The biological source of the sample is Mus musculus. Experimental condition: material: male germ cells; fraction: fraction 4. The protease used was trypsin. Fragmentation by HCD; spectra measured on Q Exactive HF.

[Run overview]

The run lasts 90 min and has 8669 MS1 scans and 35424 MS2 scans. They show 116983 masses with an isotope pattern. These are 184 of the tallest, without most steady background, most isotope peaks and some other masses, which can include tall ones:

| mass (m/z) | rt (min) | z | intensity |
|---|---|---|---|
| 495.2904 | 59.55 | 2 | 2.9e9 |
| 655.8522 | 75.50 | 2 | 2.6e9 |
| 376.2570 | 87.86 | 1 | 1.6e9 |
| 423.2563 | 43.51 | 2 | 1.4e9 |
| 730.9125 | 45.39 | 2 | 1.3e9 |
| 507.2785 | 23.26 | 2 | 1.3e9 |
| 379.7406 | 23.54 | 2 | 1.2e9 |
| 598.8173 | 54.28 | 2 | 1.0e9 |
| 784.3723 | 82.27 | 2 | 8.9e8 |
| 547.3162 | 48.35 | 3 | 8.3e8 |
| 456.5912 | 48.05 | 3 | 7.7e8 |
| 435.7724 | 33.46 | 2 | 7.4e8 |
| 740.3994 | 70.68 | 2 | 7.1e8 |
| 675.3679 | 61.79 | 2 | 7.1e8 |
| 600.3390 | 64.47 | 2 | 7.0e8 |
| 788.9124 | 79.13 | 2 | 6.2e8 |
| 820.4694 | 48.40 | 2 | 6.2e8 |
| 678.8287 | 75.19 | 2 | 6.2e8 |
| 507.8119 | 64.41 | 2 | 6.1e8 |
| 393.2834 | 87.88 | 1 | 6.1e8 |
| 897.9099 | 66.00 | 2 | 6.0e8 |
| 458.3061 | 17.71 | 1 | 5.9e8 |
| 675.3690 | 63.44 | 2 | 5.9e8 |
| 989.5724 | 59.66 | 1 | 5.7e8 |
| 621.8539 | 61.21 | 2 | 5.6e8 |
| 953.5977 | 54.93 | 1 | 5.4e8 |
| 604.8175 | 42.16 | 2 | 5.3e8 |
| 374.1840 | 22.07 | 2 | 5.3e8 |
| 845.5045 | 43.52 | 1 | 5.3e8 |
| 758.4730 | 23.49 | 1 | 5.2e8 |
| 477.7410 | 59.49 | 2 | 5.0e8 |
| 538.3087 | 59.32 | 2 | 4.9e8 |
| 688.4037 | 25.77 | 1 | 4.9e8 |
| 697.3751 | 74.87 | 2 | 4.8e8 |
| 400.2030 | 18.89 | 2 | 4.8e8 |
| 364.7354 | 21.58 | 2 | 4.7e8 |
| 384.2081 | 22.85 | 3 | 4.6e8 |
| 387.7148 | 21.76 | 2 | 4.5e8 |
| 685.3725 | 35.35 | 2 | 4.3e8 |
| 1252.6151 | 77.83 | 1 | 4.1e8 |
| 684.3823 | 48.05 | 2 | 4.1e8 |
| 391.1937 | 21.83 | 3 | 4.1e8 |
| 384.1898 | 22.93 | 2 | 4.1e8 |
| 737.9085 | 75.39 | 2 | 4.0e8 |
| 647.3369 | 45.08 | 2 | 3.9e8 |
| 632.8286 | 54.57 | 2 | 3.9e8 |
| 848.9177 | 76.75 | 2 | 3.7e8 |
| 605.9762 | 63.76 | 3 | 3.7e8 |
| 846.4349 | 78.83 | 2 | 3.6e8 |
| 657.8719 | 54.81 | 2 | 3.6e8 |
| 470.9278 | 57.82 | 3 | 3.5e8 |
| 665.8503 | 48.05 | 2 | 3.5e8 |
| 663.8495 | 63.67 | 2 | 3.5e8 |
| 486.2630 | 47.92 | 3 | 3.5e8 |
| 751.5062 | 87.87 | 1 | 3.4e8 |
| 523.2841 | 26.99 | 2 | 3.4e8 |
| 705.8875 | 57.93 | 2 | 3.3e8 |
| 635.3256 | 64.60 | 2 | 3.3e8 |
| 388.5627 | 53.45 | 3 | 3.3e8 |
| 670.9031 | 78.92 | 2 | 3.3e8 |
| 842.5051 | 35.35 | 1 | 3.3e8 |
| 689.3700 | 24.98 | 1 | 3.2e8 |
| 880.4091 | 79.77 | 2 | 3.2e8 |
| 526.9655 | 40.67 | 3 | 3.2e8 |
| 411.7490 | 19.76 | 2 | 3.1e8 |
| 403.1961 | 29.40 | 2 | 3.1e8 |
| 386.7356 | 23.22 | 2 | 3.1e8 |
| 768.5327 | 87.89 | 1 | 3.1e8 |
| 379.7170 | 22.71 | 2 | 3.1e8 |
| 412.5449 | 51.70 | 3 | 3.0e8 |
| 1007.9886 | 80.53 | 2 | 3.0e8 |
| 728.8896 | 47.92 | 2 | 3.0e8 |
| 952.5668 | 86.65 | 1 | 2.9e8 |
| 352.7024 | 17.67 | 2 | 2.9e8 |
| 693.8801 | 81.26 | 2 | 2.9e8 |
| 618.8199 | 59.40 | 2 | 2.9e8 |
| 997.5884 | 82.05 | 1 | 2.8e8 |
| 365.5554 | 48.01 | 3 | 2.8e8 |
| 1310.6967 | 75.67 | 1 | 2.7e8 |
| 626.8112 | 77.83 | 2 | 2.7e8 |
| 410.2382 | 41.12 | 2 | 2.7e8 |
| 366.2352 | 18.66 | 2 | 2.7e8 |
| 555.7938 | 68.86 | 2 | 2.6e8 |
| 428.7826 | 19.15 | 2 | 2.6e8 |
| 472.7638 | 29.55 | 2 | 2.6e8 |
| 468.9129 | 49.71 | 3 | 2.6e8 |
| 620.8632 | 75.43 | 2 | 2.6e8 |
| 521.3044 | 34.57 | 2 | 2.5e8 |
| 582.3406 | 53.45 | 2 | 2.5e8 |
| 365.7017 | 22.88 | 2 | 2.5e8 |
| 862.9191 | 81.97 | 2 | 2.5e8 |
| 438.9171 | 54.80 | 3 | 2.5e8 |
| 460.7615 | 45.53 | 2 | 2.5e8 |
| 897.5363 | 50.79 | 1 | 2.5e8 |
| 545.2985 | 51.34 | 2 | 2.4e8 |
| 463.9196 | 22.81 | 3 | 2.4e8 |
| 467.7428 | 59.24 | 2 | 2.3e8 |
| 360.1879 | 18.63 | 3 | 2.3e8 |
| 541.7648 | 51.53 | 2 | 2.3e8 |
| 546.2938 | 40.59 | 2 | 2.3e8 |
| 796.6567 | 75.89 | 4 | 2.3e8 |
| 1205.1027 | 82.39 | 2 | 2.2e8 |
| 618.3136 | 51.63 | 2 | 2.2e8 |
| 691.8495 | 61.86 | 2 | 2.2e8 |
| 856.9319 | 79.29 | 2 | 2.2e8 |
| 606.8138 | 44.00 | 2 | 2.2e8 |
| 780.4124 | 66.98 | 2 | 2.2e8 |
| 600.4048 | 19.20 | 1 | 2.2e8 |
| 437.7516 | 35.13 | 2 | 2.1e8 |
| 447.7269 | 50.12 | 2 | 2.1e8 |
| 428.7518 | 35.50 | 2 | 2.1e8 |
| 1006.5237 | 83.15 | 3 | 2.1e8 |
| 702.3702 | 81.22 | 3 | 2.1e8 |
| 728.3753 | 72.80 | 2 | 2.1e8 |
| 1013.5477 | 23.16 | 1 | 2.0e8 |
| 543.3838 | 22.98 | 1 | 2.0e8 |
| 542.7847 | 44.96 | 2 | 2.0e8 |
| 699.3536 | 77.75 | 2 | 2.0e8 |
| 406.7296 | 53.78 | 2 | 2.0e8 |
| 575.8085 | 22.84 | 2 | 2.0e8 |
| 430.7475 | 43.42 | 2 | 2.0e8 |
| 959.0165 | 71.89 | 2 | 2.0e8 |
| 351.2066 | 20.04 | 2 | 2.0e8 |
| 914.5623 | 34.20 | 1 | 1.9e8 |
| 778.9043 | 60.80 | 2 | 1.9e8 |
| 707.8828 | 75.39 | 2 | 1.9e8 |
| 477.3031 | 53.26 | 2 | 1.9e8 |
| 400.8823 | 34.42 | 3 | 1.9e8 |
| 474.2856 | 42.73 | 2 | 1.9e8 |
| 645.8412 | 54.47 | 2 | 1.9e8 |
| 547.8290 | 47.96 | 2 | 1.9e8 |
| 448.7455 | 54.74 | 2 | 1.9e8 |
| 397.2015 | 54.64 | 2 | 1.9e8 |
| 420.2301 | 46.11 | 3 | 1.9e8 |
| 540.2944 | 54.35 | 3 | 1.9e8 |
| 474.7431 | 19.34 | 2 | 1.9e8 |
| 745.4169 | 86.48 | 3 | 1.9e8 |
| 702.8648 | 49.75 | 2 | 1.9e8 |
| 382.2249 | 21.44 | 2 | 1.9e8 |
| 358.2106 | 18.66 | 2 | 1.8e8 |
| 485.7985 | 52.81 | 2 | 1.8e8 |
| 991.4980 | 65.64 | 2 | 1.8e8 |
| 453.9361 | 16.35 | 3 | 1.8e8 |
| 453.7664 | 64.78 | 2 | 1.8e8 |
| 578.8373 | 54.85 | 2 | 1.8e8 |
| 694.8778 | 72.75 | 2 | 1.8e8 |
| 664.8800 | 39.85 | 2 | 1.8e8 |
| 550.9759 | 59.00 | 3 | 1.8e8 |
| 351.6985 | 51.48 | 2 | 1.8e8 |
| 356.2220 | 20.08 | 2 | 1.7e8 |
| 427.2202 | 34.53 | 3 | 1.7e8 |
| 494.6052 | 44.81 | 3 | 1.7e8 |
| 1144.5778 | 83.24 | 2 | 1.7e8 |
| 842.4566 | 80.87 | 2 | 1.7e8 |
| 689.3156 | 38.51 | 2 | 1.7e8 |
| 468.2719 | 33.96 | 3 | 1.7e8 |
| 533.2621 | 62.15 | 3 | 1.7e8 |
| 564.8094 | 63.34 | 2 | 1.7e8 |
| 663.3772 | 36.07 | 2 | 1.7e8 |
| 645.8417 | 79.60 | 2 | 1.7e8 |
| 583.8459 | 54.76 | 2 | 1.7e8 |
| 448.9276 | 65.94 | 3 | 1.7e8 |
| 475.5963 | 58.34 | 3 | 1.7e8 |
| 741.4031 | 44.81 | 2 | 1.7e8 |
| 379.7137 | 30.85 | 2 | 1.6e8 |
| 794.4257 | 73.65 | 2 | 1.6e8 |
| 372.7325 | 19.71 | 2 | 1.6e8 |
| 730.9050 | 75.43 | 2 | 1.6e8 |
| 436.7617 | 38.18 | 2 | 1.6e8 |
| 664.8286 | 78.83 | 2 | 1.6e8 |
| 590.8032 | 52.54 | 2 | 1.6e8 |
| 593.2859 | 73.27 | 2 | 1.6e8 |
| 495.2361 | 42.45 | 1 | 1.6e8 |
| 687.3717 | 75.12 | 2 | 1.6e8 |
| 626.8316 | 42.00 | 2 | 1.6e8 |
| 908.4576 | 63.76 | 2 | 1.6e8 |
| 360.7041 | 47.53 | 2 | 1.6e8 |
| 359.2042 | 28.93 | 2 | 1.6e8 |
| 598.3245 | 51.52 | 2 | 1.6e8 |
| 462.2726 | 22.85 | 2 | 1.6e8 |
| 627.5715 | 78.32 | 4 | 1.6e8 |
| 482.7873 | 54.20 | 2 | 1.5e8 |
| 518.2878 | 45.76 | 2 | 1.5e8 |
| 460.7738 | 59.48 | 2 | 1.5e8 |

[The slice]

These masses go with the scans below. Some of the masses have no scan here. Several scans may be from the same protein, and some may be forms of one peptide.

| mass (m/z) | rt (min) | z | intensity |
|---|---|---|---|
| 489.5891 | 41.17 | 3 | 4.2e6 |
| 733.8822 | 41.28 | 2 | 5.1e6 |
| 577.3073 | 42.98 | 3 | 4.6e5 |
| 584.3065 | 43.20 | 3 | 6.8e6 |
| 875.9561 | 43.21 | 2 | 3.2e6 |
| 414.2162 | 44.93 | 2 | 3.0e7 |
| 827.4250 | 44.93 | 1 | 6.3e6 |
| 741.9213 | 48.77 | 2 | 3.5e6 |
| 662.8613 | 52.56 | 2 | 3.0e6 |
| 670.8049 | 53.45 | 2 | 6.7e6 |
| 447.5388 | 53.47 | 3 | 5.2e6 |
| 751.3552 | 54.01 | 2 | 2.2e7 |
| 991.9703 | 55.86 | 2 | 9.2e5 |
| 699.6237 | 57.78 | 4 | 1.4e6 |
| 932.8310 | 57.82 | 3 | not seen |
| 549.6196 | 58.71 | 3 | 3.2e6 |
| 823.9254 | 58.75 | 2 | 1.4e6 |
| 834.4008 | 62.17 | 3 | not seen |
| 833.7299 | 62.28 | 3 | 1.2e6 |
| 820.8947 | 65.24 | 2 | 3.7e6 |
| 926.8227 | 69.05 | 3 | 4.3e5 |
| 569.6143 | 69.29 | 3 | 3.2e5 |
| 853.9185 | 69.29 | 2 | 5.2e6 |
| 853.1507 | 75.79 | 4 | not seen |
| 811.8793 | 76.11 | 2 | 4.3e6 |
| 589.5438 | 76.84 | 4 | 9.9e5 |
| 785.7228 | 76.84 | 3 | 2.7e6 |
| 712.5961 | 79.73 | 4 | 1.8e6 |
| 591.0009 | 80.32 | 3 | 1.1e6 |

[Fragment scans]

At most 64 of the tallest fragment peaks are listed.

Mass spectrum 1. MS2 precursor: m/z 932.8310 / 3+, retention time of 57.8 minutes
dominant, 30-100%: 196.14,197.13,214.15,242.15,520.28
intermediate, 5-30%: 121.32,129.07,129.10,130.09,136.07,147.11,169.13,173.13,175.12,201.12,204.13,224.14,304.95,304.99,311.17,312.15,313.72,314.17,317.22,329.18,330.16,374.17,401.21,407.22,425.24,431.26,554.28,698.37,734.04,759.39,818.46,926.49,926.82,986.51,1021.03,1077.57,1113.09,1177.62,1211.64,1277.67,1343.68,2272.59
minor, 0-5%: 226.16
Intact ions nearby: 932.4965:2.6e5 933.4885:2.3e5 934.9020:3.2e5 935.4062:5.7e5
Proposed peptides:
* QISLEALTQSRPKPISQEQTENLGK via the M+1 peak [0.90]
Protein: Ubiquitin carboxyl-terminal hydrolase 26 (Usp26, Q99MX1)
Assignments: a2 214.15, b2 242.15, y1-H2O 129.10, y23++ 1277.67, y2 204.13, p-NH3+++ 926.82, y21++ 1177.62, b3-H2O 311.17, y4 431.26, b3-NH3 312.15, y1 147.11, y20++ 1113.09, b5-NH3 554.28, y12 1343.68, int IS 201.12, y18++ 1021.03, p-H2O+++ 926.49, b2-H2O 224.14, y19++ 1077.57, int SLE 330.16, int IS-CO 173.13, b4-NH3 425.24, b3 329.18, y3 317.22, y1-NH3 130.09, int LEA 314.17, int PK 226.16

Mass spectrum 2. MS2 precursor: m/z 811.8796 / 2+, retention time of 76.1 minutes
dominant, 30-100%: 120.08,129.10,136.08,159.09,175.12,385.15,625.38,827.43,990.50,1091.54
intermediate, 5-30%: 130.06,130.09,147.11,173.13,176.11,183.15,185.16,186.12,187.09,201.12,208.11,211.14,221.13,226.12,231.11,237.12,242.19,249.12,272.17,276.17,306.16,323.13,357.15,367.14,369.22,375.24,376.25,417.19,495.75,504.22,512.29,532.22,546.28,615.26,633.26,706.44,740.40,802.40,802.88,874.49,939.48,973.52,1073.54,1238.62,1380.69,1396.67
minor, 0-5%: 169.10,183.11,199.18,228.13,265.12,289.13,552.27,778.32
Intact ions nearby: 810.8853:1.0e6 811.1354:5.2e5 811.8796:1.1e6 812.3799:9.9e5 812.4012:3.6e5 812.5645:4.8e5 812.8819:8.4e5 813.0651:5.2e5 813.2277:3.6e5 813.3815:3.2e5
Proposed peptides:
* [-17.0265]-QSWFTYSDLHVTR [0.99]
Protein: Ubiquitin carboxyl-terminal hydrolase 26 (Usp26, Q99MX1)
Assignments: Imm-F 120.08, Imm-W 159.09, y9 1091.54, y8 990.50, y7 827.43, y5 625.38, Imm-Y 136.08, b3 385.15, y1 175.12, b3-H2O 367.14, b5-H2O 615.26, y4 512.29, y2 276.17, y6 740.40, y10 1238.62, y3 375.24, b5 633.26, int FT 249.12, int VT-CO 173.13, a3 357.15, b4 532.22, a4 504.22, int TY-CO 237.12, int FT-CO 221.13, int FT-H2O 231.11, y8++ 495.75, int VT 201.12, y9++ 546.28, y9-H2O 1073.54, int VT-H2O 183.11, b6-H2O 778.32, int TY 265.12

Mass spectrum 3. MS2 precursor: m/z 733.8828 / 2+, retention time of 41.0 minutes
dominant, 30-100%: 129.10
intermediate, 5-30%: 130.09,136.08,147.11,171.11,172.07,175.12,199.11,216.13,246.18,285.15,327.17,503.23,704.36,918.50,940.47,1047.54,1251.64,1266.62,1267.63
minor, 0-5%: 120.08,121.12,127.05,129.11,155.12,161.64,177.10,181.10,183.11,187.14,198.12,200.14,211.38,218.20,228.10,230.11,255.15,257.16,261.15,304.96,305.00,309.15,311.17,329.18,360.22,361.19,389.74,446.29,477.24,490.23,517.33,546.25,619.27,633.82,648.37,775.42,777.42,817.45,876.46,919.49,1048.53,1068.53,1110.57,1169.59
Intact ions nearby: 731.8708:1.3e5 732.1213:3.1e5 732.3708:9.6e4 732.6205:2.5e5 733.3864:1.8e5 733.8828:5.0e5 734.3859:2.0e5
Proposed peptides:
* SKGFETINITSNR [0.99]
Protein: Ubiquitin carboxyl-terminal hydrolase 26 (Usp26, Q99MX1)
Assignments: y11 1251.64, y1 175.12, y8 918.50, b2 216.13, y6 704.36, b2-NH3 199.11, y9 1047.54, Imm-F 120.08, Imm-R 129.11, b3-H2O 255.15, int TIN-H2O 311.17, y4 477.24, b2-H2O 198.12, y7 817.45, int TIN 329.18

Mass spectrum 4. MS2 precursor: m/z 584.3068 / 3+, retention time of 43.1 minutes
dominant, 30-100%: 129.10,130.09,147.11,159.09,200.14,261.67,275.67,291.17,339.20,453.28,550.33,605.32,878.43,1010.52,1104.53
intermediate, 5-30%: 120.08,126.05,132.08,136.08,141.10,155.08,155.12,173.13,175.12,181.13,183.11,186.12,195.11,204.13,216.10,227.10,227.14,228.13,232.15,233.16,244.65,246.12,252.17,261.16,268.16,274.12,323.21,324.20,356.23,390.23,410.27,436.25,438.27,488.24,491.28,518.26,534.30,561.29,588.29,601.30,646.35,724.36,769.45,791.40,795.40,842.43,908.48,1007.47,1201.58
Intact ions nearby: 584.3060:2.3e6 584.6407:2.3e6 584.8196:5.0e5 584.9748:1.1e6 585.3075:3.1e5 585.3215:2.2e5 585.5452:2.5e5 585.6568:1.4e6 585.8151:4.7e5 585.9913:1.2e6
Proposed peptides:
* NLKPPPPESWNTVSGK [0.99]
Protein: OTU domain-containing protein 4 (Otud4, B2RRE7)
Assignments: y1-H2O 129.10, b4 453.28, a2 200.14, y3 291.17, b3-NH3 339.20, Imm-W 159.09, b5++ 275.67, y6 605.32, b5 550.33, y1-NH3 130.09, y10 1104.53, y8 878.43, y1 147.11, b2 228.13, int KPP 323.21, y2 204.13, int PP 195.11, b6++ 324.20, y5 491.28, b3 356.23, int PPPPE 518.26, y4 390.23, int PE 227.10, y7 791.40, b4-NH3 436.25, y9 1007.47, int SW 274.12, y2-H2O 186.12, int SW-CO 246.12, b4++ 227.14, y11++ 601.30, y6-NH3 588.29, int NT 216.10, y11 1201.58

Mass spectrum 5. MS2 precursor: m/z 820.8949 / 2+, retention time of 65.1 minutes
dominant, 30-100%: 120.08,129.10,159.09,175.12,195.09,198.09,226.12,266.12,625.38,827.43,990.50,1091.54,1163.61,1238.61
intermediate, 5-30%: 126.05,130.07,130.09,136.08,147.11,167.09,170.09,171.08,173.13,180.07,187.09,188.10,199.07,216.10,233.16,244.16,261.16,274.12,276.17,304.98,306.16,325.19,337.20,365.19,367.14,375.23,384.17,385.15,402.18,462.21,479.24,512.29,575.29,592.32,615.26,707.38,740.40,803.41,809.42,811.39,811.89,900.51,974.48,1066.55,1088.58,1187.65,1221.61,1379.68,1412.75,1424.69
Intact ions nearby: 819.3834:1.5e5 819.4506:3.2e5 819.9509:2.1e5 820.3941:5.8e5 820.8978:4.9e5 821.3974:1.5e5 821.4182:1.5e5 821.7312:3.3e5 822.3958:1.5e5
Proposed peptides:
* QSWFTYSDLHVTR via the M+1 peak [0.99]
Protein: Ubiquitin carboxyl-terminal hydrolase 26 (Usp26, Q99MX1)
Assignments: Imm-W 159.09, y9 1091.54, Imm-F 120.08, y8 990.50, y7 827.43, y10 1238.61, y5 625.38, b2-H2O 198.09, y1 175.12, b2 216.10, y2 276.17, b3 402.18, b3-H2O 384.17, y4 512.29, Imm-Y 136.08, y11 1424.69, b3-NH3 385.15, p-H2O++ 13C 811.89, y3 375.23, y6 740.40, a2 188.10, y7-H2O 809.42, p-H2O++ 811.39, int SW 274.12, b2-NH3 199.07

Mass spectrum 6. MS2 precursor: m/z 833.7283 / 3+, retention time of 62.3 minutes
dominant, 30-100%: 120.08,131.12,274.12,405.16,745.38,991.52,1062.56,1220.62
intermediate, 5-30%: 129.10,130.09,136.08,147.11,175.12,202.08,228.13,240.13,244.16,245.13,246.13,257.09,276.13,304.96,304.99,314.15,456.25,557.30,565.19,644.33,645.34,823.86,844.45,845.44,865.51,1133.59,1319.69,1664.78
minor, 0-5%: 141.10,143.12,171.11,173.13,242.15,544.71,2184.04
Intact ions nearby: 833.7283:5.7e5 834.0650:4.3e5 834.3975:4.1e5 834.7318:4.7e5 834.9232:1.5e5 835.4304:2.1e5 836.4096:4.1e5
Proposed peptides:
* LC[+57.0215]MLSETGSSNVSAAFVTSTHATK [0.99]
Protein: Inactive serine/threonine-protein kinase TEX14 (Tex14, Q7M6U3)
Assignments: b2 274.12, y12 1220.62, y10 1062.56, b3 405.16, y7 745.38, y9 991.52, Imm-F 120.08, y8 844.45, y1-H2O 129.10, y6-NH3++ 314.15, y11 1133.59, y1 147.11, y6 644.33, y4 456.25, a2 246.13, y5 557.30, int SN 202.08, int ML 245.13, y13 1319.69, y1-NH3 130.09

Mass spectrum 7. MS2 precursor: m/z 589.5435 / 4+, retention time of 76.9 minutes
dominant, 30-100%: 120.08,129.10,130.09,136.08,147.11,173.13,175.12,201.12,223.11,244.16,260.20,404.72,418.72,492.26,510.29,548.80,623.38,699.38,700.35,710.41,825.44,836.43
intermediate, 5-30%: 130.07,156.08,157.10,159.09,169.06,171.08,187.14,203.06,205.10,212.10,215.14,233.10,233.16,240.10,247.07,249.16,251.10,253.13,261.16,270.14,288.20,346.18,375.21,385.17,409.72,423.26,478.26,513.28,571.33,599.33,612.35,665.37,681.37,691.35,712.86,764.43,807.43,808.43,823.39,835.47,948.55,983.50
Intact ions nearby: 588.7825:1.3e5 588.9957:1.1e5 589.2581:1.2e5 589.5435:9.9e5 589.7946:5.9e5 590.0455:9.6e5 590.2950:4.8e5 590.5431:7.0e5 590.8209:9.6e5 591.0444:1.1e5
Proposed peptides:
* GRGELVSHFLTSDMDSLSYLK [0.99]
Protein: Transport and Golgi organization 2 homolog (Tango2, P54797)
Assignments: b9++ 492.26, b13++ 700.35, b8++ 418.72, Imm-F 120.08, Imm-Y 136.08, y4 510.29, y1 147.11, y1-H2O 129.10, y2 260.20, y6 710.41, b10++ 548.80, int SL-CO 173.13, y7 825.44, int SL 201.12, b8 836.43, b7 699.38, y1-NH3 130.09, y5 623.38, int SY-CO 223.11, b6 612.35, b13-H2O++ 691.35, int SY 251.10, b8-H2O++ 409.72, y3 423.26, int LT 215.14, int FL-CO 233.16, b5 513.28, int FL 261.16, int DM 247.07, b9 983.50, b15++ 823.39, b7-H2O 681.37, int SD 203.06, int LT-CO 187.14

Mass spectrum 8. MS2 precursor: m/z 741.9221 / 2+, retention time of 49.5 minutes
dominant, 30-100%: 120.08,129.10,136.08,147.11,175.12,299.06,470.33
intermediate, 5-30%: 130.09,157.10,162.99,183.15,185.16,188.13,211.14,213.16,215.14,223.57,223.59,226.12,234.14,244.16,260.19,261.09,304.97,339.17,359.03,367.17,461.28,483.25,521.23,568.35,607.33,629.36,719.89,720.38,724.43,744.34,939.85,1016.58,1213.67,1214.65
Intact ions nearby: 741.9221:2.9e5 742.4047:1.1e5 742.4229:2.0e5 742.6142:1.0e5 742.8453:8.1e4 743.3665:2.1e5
Proposed peptides: not identified

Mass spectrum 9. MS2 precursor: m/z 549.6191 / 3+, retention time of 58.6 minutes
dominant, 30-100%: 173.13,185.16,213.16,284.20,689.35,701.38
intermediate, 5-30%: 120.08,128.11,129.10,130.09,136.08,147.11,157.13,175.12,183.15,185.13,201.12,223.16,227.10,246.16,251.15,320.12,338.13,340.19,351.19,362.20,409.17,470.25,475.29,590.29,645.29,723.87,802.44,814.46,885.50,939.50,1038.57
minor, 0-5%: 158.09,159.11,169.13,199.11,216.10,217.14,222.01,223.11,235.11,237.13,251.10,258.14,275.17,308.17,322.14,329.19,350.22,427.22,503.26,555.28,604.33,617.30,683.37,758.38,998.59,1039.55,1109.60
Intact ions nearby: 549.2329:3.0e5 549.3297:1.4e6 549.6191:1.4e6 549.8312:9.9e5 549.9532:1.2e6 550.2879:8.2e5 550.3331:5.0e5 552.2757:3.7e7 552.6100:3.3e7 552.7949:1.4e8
Proposed peptides:
* SLSSYAVHIVSAGEAR [0.99]
Protein: Inactive serine/threonine-protein kinase TEX14 (Tex14, Q7M6U3)
Assignments: a2 173.13, y7 689.35, y9 939.50, y8 802.44, Imm-Y 136.08, b2 201.12, y6 590.29, y2 246.16, y1 175.12, int SSYA 409.17, int SSY-H2O 320.12, y9++ 470.25, int SSY 338.13, y14++ 723.87, y10 1038.57, int VHI 350.22, int VSA 258.14, int AVH 308.17, int SYA 322.14, y5 503.26, y11 1109.60, y1-NH3 158.09, b10-H2O 1039.55, int SAG 216.10
Probable second peptide in the scan: VLALPELSQK, 2+, precursor 549.33. Ions: y1 147.11, b2 213.16, y2 275.17, b3 284.20, y3 362.20, y4 475.29, y5 604.33, y6 701.38, y7 814.46, y8 885.50, y9 998.59

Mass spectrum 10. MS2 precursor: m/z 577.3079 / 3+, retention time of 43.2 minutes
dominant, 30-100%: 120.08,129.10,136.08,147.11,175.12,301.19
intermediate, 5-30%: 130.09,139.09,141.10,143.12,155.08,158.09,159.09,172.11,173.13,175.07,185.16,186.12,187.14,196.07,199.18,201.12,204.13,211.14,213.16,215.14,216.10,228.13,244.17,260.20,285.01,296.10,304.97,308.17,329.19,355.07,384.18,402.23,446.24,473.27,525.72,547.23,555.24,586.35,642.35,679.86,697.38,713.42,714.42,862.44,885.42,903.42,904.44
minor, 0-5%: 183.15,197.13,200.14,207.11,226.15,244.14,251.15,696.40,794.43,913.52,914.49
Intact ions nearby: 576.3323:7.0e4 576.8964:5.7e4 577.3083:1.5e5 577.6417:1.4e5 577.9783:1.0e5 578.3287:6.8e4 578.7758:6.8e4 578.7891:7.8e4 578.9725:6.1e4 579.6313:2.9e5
Proposed peptides:
* KPLTSN[+0.9840]C[+57.0215]TIQIATPGK [0.95]
Protein: WD repeat-containing protein 43 (Wdr43, Q6ZQL4)
Assignments: y1-H2O 129.10, y3 301.19, y1 147.11, y1-NH3 130.09, y2 204.13, y7-NH3 697.38, b8 903.42, y5-H2O++ 228.13, y7 714.42, b8-H2O 885.42, y4 402.23, y5 473.27, y2-H2O 186.12, b6 642.35, y6 586.35, b2 226.15, y7-H2O 696.40

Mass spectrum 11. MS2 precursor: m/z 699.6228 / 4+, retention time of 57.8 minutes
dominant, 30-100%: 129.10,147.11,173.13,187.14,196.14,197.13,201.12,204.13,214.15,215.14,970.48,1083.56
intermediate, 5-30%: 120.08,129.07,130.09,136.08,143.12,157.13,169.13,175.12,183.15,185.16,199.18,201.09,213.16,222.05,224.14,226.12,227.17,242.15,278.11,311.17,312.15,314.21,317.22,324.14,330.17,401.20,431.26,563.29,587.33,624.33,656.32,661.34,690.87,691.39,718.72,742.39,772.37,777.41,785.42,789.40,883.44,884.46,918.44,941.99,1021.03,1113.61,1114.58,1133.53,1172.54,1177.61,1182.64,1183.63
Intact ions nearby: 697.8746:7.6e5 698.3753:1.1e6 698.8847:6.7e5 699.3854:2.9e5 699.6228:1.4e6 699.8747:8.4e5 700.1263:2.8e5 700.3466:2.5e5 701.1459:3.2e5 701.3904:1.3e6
Proposed peptides:
* QISLEALTQSRPKPISQEQTENLGK [0.99]
Protein: Ubiquitin carboxyl-terminal hydrolase 26 (Usp26, Q99MX1)
Assignments: a2 214.15, y1-H2O 129.10, y2 204.13, y1 147.11, int ISL 314.21, y6 661.34, y1-NH3 130.09, y3 317.22, b2 242.15, y18++ 1021.03, y10 1133.53, b2-H2O 224.14, y20+++ 742.39, y21+++ 785.42, y8 918.44, y4 431.26, b6-H2O 624.33, b3-NH3 312.15, y7 789.40, y21++ 1177.61, int SLE 330.17, int SLEA 401.20, y19+++ 718.72, y7-NH3 772.37, b3-H2O 311.17

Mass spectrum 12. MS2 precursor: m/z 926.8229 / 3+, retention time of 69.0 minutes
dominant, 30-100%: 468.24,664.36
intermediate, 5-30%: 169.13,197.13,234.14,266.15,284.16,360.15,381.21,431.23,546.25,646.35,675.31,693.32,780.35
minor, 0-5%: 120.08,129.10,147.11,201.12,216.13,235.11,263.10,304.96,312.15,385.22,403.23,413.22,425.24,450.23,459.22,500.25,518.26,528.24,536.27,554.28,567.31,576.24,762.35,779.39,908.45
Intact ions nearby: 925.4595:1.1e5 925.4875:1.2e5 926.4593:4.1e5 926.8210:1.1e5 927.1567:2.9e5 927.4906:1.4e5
Proposed peptides:
* [-17.0265]-QISLEALTQSRPKPISQEQTENLGK [0.60]
* something unlisted [0.40]
Protein: Ubiquitin carboxyl-terminal hydrolase 26 (Usp26, Q99MX1), if the peptide is right
Assignments: a2 197.13, a3 284.16, y1-H2O 129.10, y1 147.11, y4++ 216.13, b3 312.15, b5 554.28, b5-H2O 536.27, b4 425.24

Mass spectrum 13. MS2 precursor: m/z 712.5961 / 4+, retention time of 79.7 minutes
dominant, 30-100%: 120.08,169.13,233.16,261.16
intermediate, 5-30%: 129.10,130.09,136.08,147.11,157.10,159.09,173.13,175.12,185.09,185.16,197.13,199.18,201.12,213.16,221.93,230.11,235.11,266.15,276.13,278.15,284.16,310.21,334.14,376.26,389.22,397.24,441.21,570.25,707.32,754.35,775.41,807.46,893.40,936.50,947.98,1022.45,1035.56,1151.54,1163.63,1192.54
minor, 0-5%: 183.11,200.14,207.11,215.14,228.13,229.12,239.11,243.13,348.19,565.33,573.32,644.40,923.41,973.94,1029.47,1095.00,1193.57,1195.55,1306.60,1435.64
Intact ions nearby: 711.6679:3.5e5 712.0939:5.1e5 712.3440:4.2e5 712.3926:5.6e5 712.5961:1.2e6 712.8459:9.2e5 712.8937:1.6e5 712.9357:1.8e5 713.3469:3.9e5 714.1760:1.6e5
Proposed peptides:
* LFSPVLLETHC[+57.0215]IENGLEWHEYMK via the M+2 peak [0.99]
Protein: Ubiquitin carboxyl-terminal hydrolase 26 (Usp26, Q99MX1)
Assignments: Imm-F 120.08, a2 233.16, b2 261.16, int PV-CO 169.13, y1-H2O 129.10, int PV 197.13, Imm-Y 136.08, int SPV 284.16, int SP-CO 157.10, y1 147.11, int SP 185.09, y5 707.32, Imm-W 159.09, y1-NH3 130.09, y6 893.40, y7 1022.45, int VL-CO 185.16, int PVL 310.21, y4 570.25, y3 441.21, int SPV-H2O 266.15, int VL 213.16, y9 1192.54, int SPVL 397.24, int FS 235.11, y18++ 1151.54, y2 278.15, y17++ 1095.00, int TH 239.11, int LE 243.13, b3 348.19, y14++ 923.41, int LE-CO 215.14, y11 1435.64, y10 1306.60, int FS-CO 207.11, y15++ 973.94

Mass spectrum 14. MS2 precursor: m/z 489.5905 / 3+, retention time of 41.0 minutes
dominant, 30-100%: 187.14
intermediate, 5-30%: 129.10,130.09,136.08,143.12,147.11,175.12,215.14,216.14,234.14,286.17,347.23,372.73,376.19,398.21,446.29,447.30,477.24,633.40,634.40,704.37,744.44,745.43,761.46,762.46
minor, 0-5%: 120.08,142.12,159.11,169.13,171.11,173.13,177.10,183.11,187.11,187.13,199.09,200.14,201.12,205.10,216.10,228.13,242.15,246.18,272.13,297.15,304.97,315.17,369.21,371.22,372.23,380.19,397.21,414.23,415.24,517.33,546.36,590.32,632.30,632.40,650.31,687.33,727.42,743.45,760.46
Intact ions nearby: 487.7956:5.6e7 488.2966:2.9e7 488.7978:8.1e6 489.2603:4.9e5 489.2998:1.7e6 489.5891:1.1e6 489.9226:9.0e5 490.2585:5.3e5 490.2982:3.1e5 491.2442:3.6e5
The same neutral mass as scan 3, at another charge and at about the same time. Recurring here: scan 3's b2, y1, y4 and y6.
Proposed peptides:
* SKGFETINITSNR [0.90]
Protein: Ubiquitin carboxyl-terminal hydrolase 26 (Usp26, Q99MX1)
Assignments: y4 477.24, b2 216.14, y6 704.37, y3 376.19, y1 175.12, Imm-F 120.08, y5 590.32, b6 650.31, b6-H2O 632.30, y6-NH3 687.33, y2-NH3 272.13

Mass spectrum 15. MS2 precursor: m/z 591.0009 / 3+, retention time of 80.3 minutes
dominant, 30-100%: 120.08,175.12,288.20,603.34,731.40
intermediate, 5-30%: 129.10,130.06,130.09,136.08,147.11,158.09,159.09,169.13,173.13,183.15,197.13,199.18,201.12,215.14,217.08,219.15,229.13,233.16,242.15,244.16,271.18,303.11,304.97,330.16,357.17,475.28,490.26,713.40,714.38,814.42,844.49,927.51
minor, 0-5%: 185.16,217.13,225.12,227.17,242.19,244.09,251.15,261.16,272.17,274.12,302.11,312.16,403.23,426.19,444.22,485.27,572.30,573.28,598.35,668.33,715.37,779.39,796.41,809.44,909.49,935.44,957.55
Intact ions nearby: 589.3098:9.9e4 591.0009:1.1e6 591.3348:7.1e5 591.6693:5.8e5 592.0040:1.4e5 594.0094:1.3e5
Proposed peptides:
* LKNELSELLQLSDIR [0.99]
Protein: T-cell activation inhibitor, mitochondrial (TCAIM, Q66JZ4)
Assignments: y2 288.20, y6 731.40, y1 175.12, y5 603.34, y4 490.26, y6-NH3 714.38, b7 814.42, b8 927.51, y7 844.49, int LL-CO 199.18, int LS 201.12, int LS-CO 173.13, y1-NH3 158.09, y2-NH3 271.18, int ELS 330.16, int SE 217.08, int LQ 242.15, int NEL 357.17, y6-H2O 713.40, int LL 227.17, int NE 244.09, b2 242.19, b7-H2O 796.41, y3 403.23, int ELS-H2O 312.16, b5 598.35, b4 485.27

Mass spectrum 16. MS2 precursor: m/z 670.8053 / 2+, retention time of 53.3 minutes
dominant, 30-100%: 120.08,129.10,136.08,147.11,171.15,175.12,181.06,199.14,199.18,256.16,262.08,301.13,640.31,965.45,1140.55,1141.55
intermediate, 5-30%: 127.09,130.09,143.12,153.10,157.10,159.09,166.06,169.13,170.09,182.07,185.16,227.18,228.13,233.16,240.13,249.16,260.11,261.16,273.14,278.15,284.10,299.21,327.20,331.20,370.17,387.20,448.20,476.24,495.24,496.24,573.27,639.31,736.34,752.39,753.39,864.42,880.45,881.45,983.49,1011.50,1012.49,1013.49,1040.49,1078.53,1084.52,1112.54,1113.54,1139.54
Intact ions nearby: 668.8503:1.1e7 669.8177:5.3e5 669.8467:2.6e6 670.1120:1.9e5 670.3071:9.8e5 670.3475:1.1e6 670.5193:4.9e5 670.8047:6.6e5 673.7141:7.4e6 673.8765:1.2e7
Proposed peptides:
* YHFNESWVMK [0.90]
Protein: Ubiquitin carboxyl-terminal hydrolase 26 (Usp26, Q99MX1)
Assignments: b2 301.13, y1-H2O 129.10, Imm-F 120.08, Imm-Y 136.08, y1 147.11, y1-NH3 130.09, y2 278.15, a2 273.14, Imm-W 159.09, y8 1040.49, b3 448.20
Probable second peptide in the scan: VVGAMQLYSVDR, 2+, precursor 669.34. Ions: y1 175.12, b2 199.14, b3 256.16, b4 327.20, y4 476.24, y5 639.31, y6 752.39, y7 880.45, y8 1011.50, y10 1139.54

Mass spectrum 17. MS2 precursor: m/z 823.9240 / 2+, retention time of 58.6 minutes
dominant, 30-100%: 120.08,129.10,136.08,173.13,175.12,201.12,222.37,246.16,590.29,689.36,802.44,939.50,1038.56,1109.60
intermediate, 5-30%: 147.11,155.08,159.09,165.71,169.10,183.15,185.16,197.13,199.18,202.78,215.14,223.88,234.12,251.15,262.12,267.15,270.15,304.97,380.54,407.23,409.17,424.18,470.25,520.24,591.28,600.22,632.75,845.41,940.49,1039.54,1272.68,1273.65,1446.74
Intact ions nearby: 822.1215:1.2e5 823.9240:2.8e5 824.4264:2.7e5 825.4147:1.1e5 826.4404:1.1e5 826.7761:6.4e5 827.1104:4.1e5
Same neutral mass as scan 9, in a different charge state and at about the same time. The peaks in common include that scan's y2, y6, y7, y8, y9, y9++, y10 and y11.
Proposed peptides:
* SLSSYAVHIVSAGEAR [0.99]
Protein: Inactive serine/threonine-protein kinase TEX14 (Tex14, Q7M6U3)
Assignments: y9 939.50, y8 802.44, y7 689.36, a2 173.13, y1 175.12, Imm-Y 136.08, y10 1038.56, y6 590.29, y2 246.16, y11 1109.60, b2 201.12, b9-H2O 940.49, b6-H2O 591.28, b5-H2O 520.24, b8 845.41, y9++ 470.25, y14 1446.74, b13 1272.68, b10-H2O 1039.54, int HI 251.15, int SSYA 409.17, b3-H2O 270.15

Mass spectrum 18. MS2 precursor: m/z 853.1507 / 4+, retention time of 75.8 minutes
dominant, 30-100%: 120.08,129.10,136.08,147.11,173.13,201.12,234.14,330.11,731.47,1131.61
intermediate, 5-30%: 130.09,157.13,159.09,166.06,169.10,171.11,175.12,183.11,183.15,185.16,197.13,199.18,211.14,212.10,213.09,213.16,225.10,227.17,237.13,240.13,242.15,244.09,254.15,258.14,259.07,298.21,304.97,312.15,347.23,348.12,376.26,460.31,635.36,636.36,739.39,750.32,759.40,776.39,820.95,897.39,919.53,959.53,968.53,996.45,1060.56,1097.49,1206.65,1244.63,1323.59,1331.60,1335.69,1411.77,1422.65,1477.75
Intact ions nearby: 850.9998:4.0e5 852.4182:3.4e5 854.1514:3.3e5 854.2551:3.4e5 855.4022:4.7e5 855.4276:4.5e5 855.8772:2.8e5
Proposed peptides: no peptide assigned

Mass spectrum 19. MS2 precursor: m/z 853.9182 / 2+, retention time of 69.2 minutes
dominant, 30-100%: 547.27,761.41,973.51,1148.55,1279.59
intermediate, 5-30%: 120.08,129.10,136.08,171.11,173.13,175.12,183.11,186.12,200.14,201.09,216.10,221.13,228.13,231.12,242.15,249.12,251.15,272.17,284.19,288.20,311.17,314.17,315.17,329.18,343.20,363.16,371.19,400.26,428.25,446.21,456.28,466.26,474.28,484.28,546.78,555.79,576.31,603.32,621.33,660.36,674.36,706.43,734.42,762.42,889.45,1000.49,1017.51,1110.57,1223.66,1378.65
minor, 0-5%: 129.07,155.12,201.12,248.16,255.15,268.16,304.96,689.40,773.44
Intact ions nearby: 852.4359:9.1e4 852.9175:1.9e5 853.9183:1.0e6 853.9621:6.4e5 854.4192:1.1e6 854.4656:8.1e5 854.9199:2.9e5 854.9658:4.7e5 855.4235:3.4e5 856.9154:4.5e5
Proposed peptides:
* ISQVMMQQSAEWLR [0.99]
Protein: Inactive serine/threonine-protein kinase TEX14 (Tex14, Q7M6U3)
Assignments: y10 1279.59, y9 1148.55, y8 1017.51, b3-H2O 311.17, y7 889.45, y1 175.12, b3 329.18, y11 1378.65, int SQV 315.17, y3 474.28, b4 428.25, y5 674.36, y8-NH3 1000.49, int SQVM 446.21, y2 288.20, b2-H2O 183.11, y4 603.32, a2 173.13, a4 400.26, b2 201.12
Probable second peptide in the scan: IGLAELHPDVFATAPR, 2+, precursor 853.96. Ions: b2 171.11, y2 272.17, b3 284.19, b5 484.28, b7 734.42, y9 973.51, y10 1110.57

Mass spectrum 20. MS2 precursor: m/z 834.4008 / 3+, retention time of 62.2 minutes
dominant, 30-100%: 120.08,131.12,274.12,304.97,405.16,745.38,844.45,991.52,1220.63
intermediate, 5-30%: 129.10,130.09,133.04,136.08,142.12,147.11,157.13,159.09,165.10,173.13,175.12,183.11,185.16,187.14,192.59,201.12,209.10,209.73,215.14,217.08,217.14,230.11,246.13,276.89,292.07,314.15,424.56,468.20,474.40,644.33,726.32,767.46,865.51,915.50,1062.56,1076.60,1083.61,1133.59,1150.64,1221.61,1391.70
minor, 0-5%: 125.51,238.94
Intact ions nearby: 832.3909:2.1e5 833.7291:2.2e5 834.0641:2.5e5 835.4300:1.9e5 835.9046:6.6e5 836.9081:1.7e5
Proposed peptides:
* LC[+57.0215]MLSETGSSNVSAAFVTSTHATK via the M+2 peak [0.90]
Protein: Inactive serine/threonine-protein kinase TEX14 (Tex14, Q7M6U3)
Assignments: b2 274.12, Imm-F 120.08, b3 405.16, y12 1220.63, y7 745.38, y9 991.52, y8 844.45, y1-H2O 129.10, y11 1133.59, y10 1062.56, y1 147.11, y6 644.33, int LS 201.12, a2 246.13, int LS-H2O 183.11, int LS-CO 173.13, y1-NH3 130.09, int HA 209.10, Imm-C(cam) 133.04, int SAA 230.11, int SE 217.08

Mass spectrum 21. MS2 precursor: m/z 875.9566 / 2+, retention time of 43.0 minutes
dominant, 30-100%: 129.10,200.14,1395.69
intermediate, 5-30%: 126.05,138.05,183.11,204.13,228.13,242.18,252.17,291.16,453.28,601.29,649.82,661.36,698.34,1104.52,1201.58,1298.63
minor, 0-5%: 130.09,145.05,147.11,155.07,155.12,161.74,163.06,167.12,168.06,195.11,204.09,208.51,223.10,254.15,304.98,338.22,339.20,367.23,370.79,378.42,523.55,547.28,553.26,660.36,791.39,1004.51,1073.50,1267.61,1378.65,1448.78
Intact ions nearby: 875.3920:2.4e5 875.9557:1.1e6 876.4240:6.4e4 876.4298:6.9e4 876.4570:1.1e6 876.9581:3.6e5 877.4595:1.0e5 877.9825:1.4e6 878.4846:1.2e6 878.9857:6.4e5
Same neutral mass as scan 4, at another charge and at about the same time. Shared peaks include scan 4's b4, y1, y2, y3, y7, y10, y11 and y11++.
Proposed peptides:
* NLKPPPPESWNTVSGK [0.99]
Protein: OTU domain-containing protein 4 (Otud4, B2RRE7)
Assignments: y1-H2O 129.10, y13 1395.69, a2 200.14, y11 1201.58, y12 1298.63, y11++ 601.29, b2 228.13, y13++ 698.34, y3 291.16, y12++ 649.82, y10 1104.52, int LK 242.18, y2 204.13, b4 453.28, int PP 195.11, b3-NH3 339.20, y7 791.39, y1 147.11, int PP-CO 167.12, y13-NH3 1378.65, y1-NH3 130.09, b3-H2O 338.22

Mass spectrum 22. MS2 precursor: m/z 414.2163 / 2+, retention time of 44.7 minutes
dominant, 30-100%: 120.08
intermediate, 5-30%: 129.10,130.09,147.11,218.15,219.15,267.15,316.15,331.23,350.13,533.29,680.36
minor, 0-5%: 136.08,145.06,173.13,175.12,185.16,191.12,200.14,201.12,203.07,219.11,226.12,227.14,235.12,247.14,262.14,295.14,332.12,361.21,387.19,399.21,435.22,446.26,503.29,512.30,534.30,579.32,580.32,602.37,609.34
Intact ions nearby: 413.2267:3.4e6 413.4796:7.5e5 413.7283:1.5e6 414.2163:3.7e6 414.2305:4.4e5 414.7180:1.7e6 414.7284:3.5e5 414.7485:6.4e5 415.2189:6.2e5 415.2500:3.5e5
Proposed peptides:
* FFSDLAK [0.99]
Protein: Ubiquitin carboxyl-terminal hydrolase 26 (Usp26, Q99MX1)
Assignments: Imm-F 120.08, y1 147.11, y5++ 267.15, y5 533.29, y1-H2O 129.10, y2 218.15, int SDL 316.15, y6 680.36, y1-NH3 130.09, int FSD 350.13, y3 331.23, int FSD-H2O 332.12, y2-NH3 201.12, int SDLA 387.19, y2-H2O 200.14, int SD 203.07, y4 446.26, b2 295.14

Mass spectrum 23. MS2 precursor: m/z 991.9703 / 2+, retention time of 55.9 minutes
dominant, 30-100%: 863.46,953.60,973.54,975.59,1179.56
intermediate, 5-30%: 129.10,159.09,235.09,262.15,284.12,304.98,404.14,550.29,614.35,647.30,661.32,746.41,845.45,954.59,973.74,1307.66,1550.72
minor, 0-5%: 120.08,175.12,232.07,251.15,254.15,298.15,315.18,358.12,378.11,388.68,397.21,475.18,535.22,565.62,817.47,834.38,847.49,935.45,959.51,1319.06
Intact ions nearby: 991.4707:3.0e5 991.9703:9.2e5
Proposed peptides:
* LSAC[+57.0215]GWKPFTQVSEESR via the M+1 peak [0.80]
* something unlisted [0.20]
Protein: Inactive serine/threonine-protein kinase TEX14 (Tex14, Q7M6U3), if the peptide is right
Assignments: y10 1179.56, y11 1307.66, y2 262.15, int C[+57.0215]GW 404.14, Imm-W 159.09, y8 935.45, b3-H2O 254.15, y7 834.38, y1 175.12, Imm-F 120.08

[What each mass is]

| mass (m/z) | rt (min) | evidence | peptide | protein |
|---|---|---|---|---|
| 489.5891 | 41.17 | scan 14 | SKGFETINITSNR | Usp26 |
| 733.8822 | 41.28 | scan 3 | SKGFETINITSNR | Usp26 |
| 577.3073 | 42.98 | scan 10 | KPLTSN[+0.9840]C[+57.0215]TIQIATPGK | Wdr43 |
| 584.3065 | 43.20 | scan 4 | NLKPPPPESWNTVSGK | Otud4 |
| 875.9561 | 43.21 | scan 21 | NLKPPPPESWNTVSGK | Otud4 |
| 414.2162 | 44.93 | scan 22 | FFSDLAK | Usp26 |
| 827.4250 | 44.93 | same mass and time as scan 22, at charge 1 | FFSDLAK | Usp26 |
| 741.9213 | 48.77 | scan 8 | unknown | - |
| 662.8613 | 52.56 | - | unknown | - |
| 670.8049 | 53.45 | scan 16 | YHFNESWVMK | Usp26 |
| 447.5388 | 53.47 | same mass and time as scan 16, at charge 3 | YHFNESWVMK | Usp26 |
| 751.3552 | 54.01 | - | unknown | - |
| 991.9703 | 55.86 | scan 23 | LSAC[+57.0215]GWKPFTQVSEESR via the M+1 peak (uncertain) | Tex14, if the peptide is right |
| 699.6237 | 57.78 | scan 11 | QISLEALTQSRPKPISQEQTENLGK | Usp26 |
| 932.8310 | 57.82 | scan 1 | QISLEALTQSRPKPISQEQTENLGK via the M+1 peak | Usp26 |
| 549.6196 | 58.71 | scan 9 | SLSSYAVHIVSAGEAR | Tex14 |
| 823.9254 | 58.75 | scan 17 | SLSSYAVHIVSAGEAR | Tex14 |
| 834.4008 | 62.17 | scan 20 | LC[+57.0215]MLSETGSSNVSAAFVTSTHATK via the M+2 peak | Tex14 |
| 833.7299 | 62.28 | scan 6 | LC[+57.0215]MLSETGSSNVSAAFVTSTHATK | Tex14 |
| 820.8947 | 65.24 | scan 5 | QSWFTYSDLHVTR via the M+1 peak | Usp26 |
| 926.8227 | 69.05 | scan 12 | [-17.0265]-QISLEALTQSRPKPISQEQTENLGK (uncertain) | Usp26, if the peptide is right |
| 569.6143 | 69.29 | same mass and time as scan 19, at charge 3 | ISQVMMQQSAEWLR | Tex14 |
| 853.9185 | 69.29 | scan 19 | ISQVMMQQSAEWLR | Tex14 |
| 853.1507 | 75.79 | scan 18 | unknown | - |
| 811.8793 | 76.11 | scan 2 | [-17.0265]-QSWFTYSDLHVTR | Usp26 |
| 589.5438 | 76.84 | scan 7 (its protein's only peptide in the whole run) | GRGELVSHFLTSDMDSLSYLK | Tango2 (rests on one peptide) |
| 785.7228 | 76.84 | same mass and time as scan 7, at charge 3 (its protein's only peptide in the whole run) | GRGELVSHFLTSDMDSLSYLK | Tango2 (rests on one peptide) |
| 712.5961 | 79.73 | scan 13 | LFSPVLLETHC[+57.0215]IENGLEWHEYMK via the M+2 peak | Usp26 |
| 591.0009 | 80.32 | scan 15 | LKNELSELLQLSDIR | TCAIM |

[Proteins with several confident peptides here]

- Scans 1, 2, 3, 5, 11, 13, 14, 16 and 22: 6 peptides of Ubiquitin carboxyl-terminal hydrolase 26 (Usp26, Q99MX1). These scans cover residues 179-185, 253-275, 514-523, 586-598, 678-702 and 782-794 of its 835 residues. Scan 12 may belong here too.
- Scans 6, 9, 17, 19 and 20: 3 peptides of Inactive serine/threonine-protein kinase TEX14 (Tex14, Q7M6U3). These scans cover residues 370-385, 738-751 and 1242-1265 of its 1450 residues. Scan 23 may belong here too.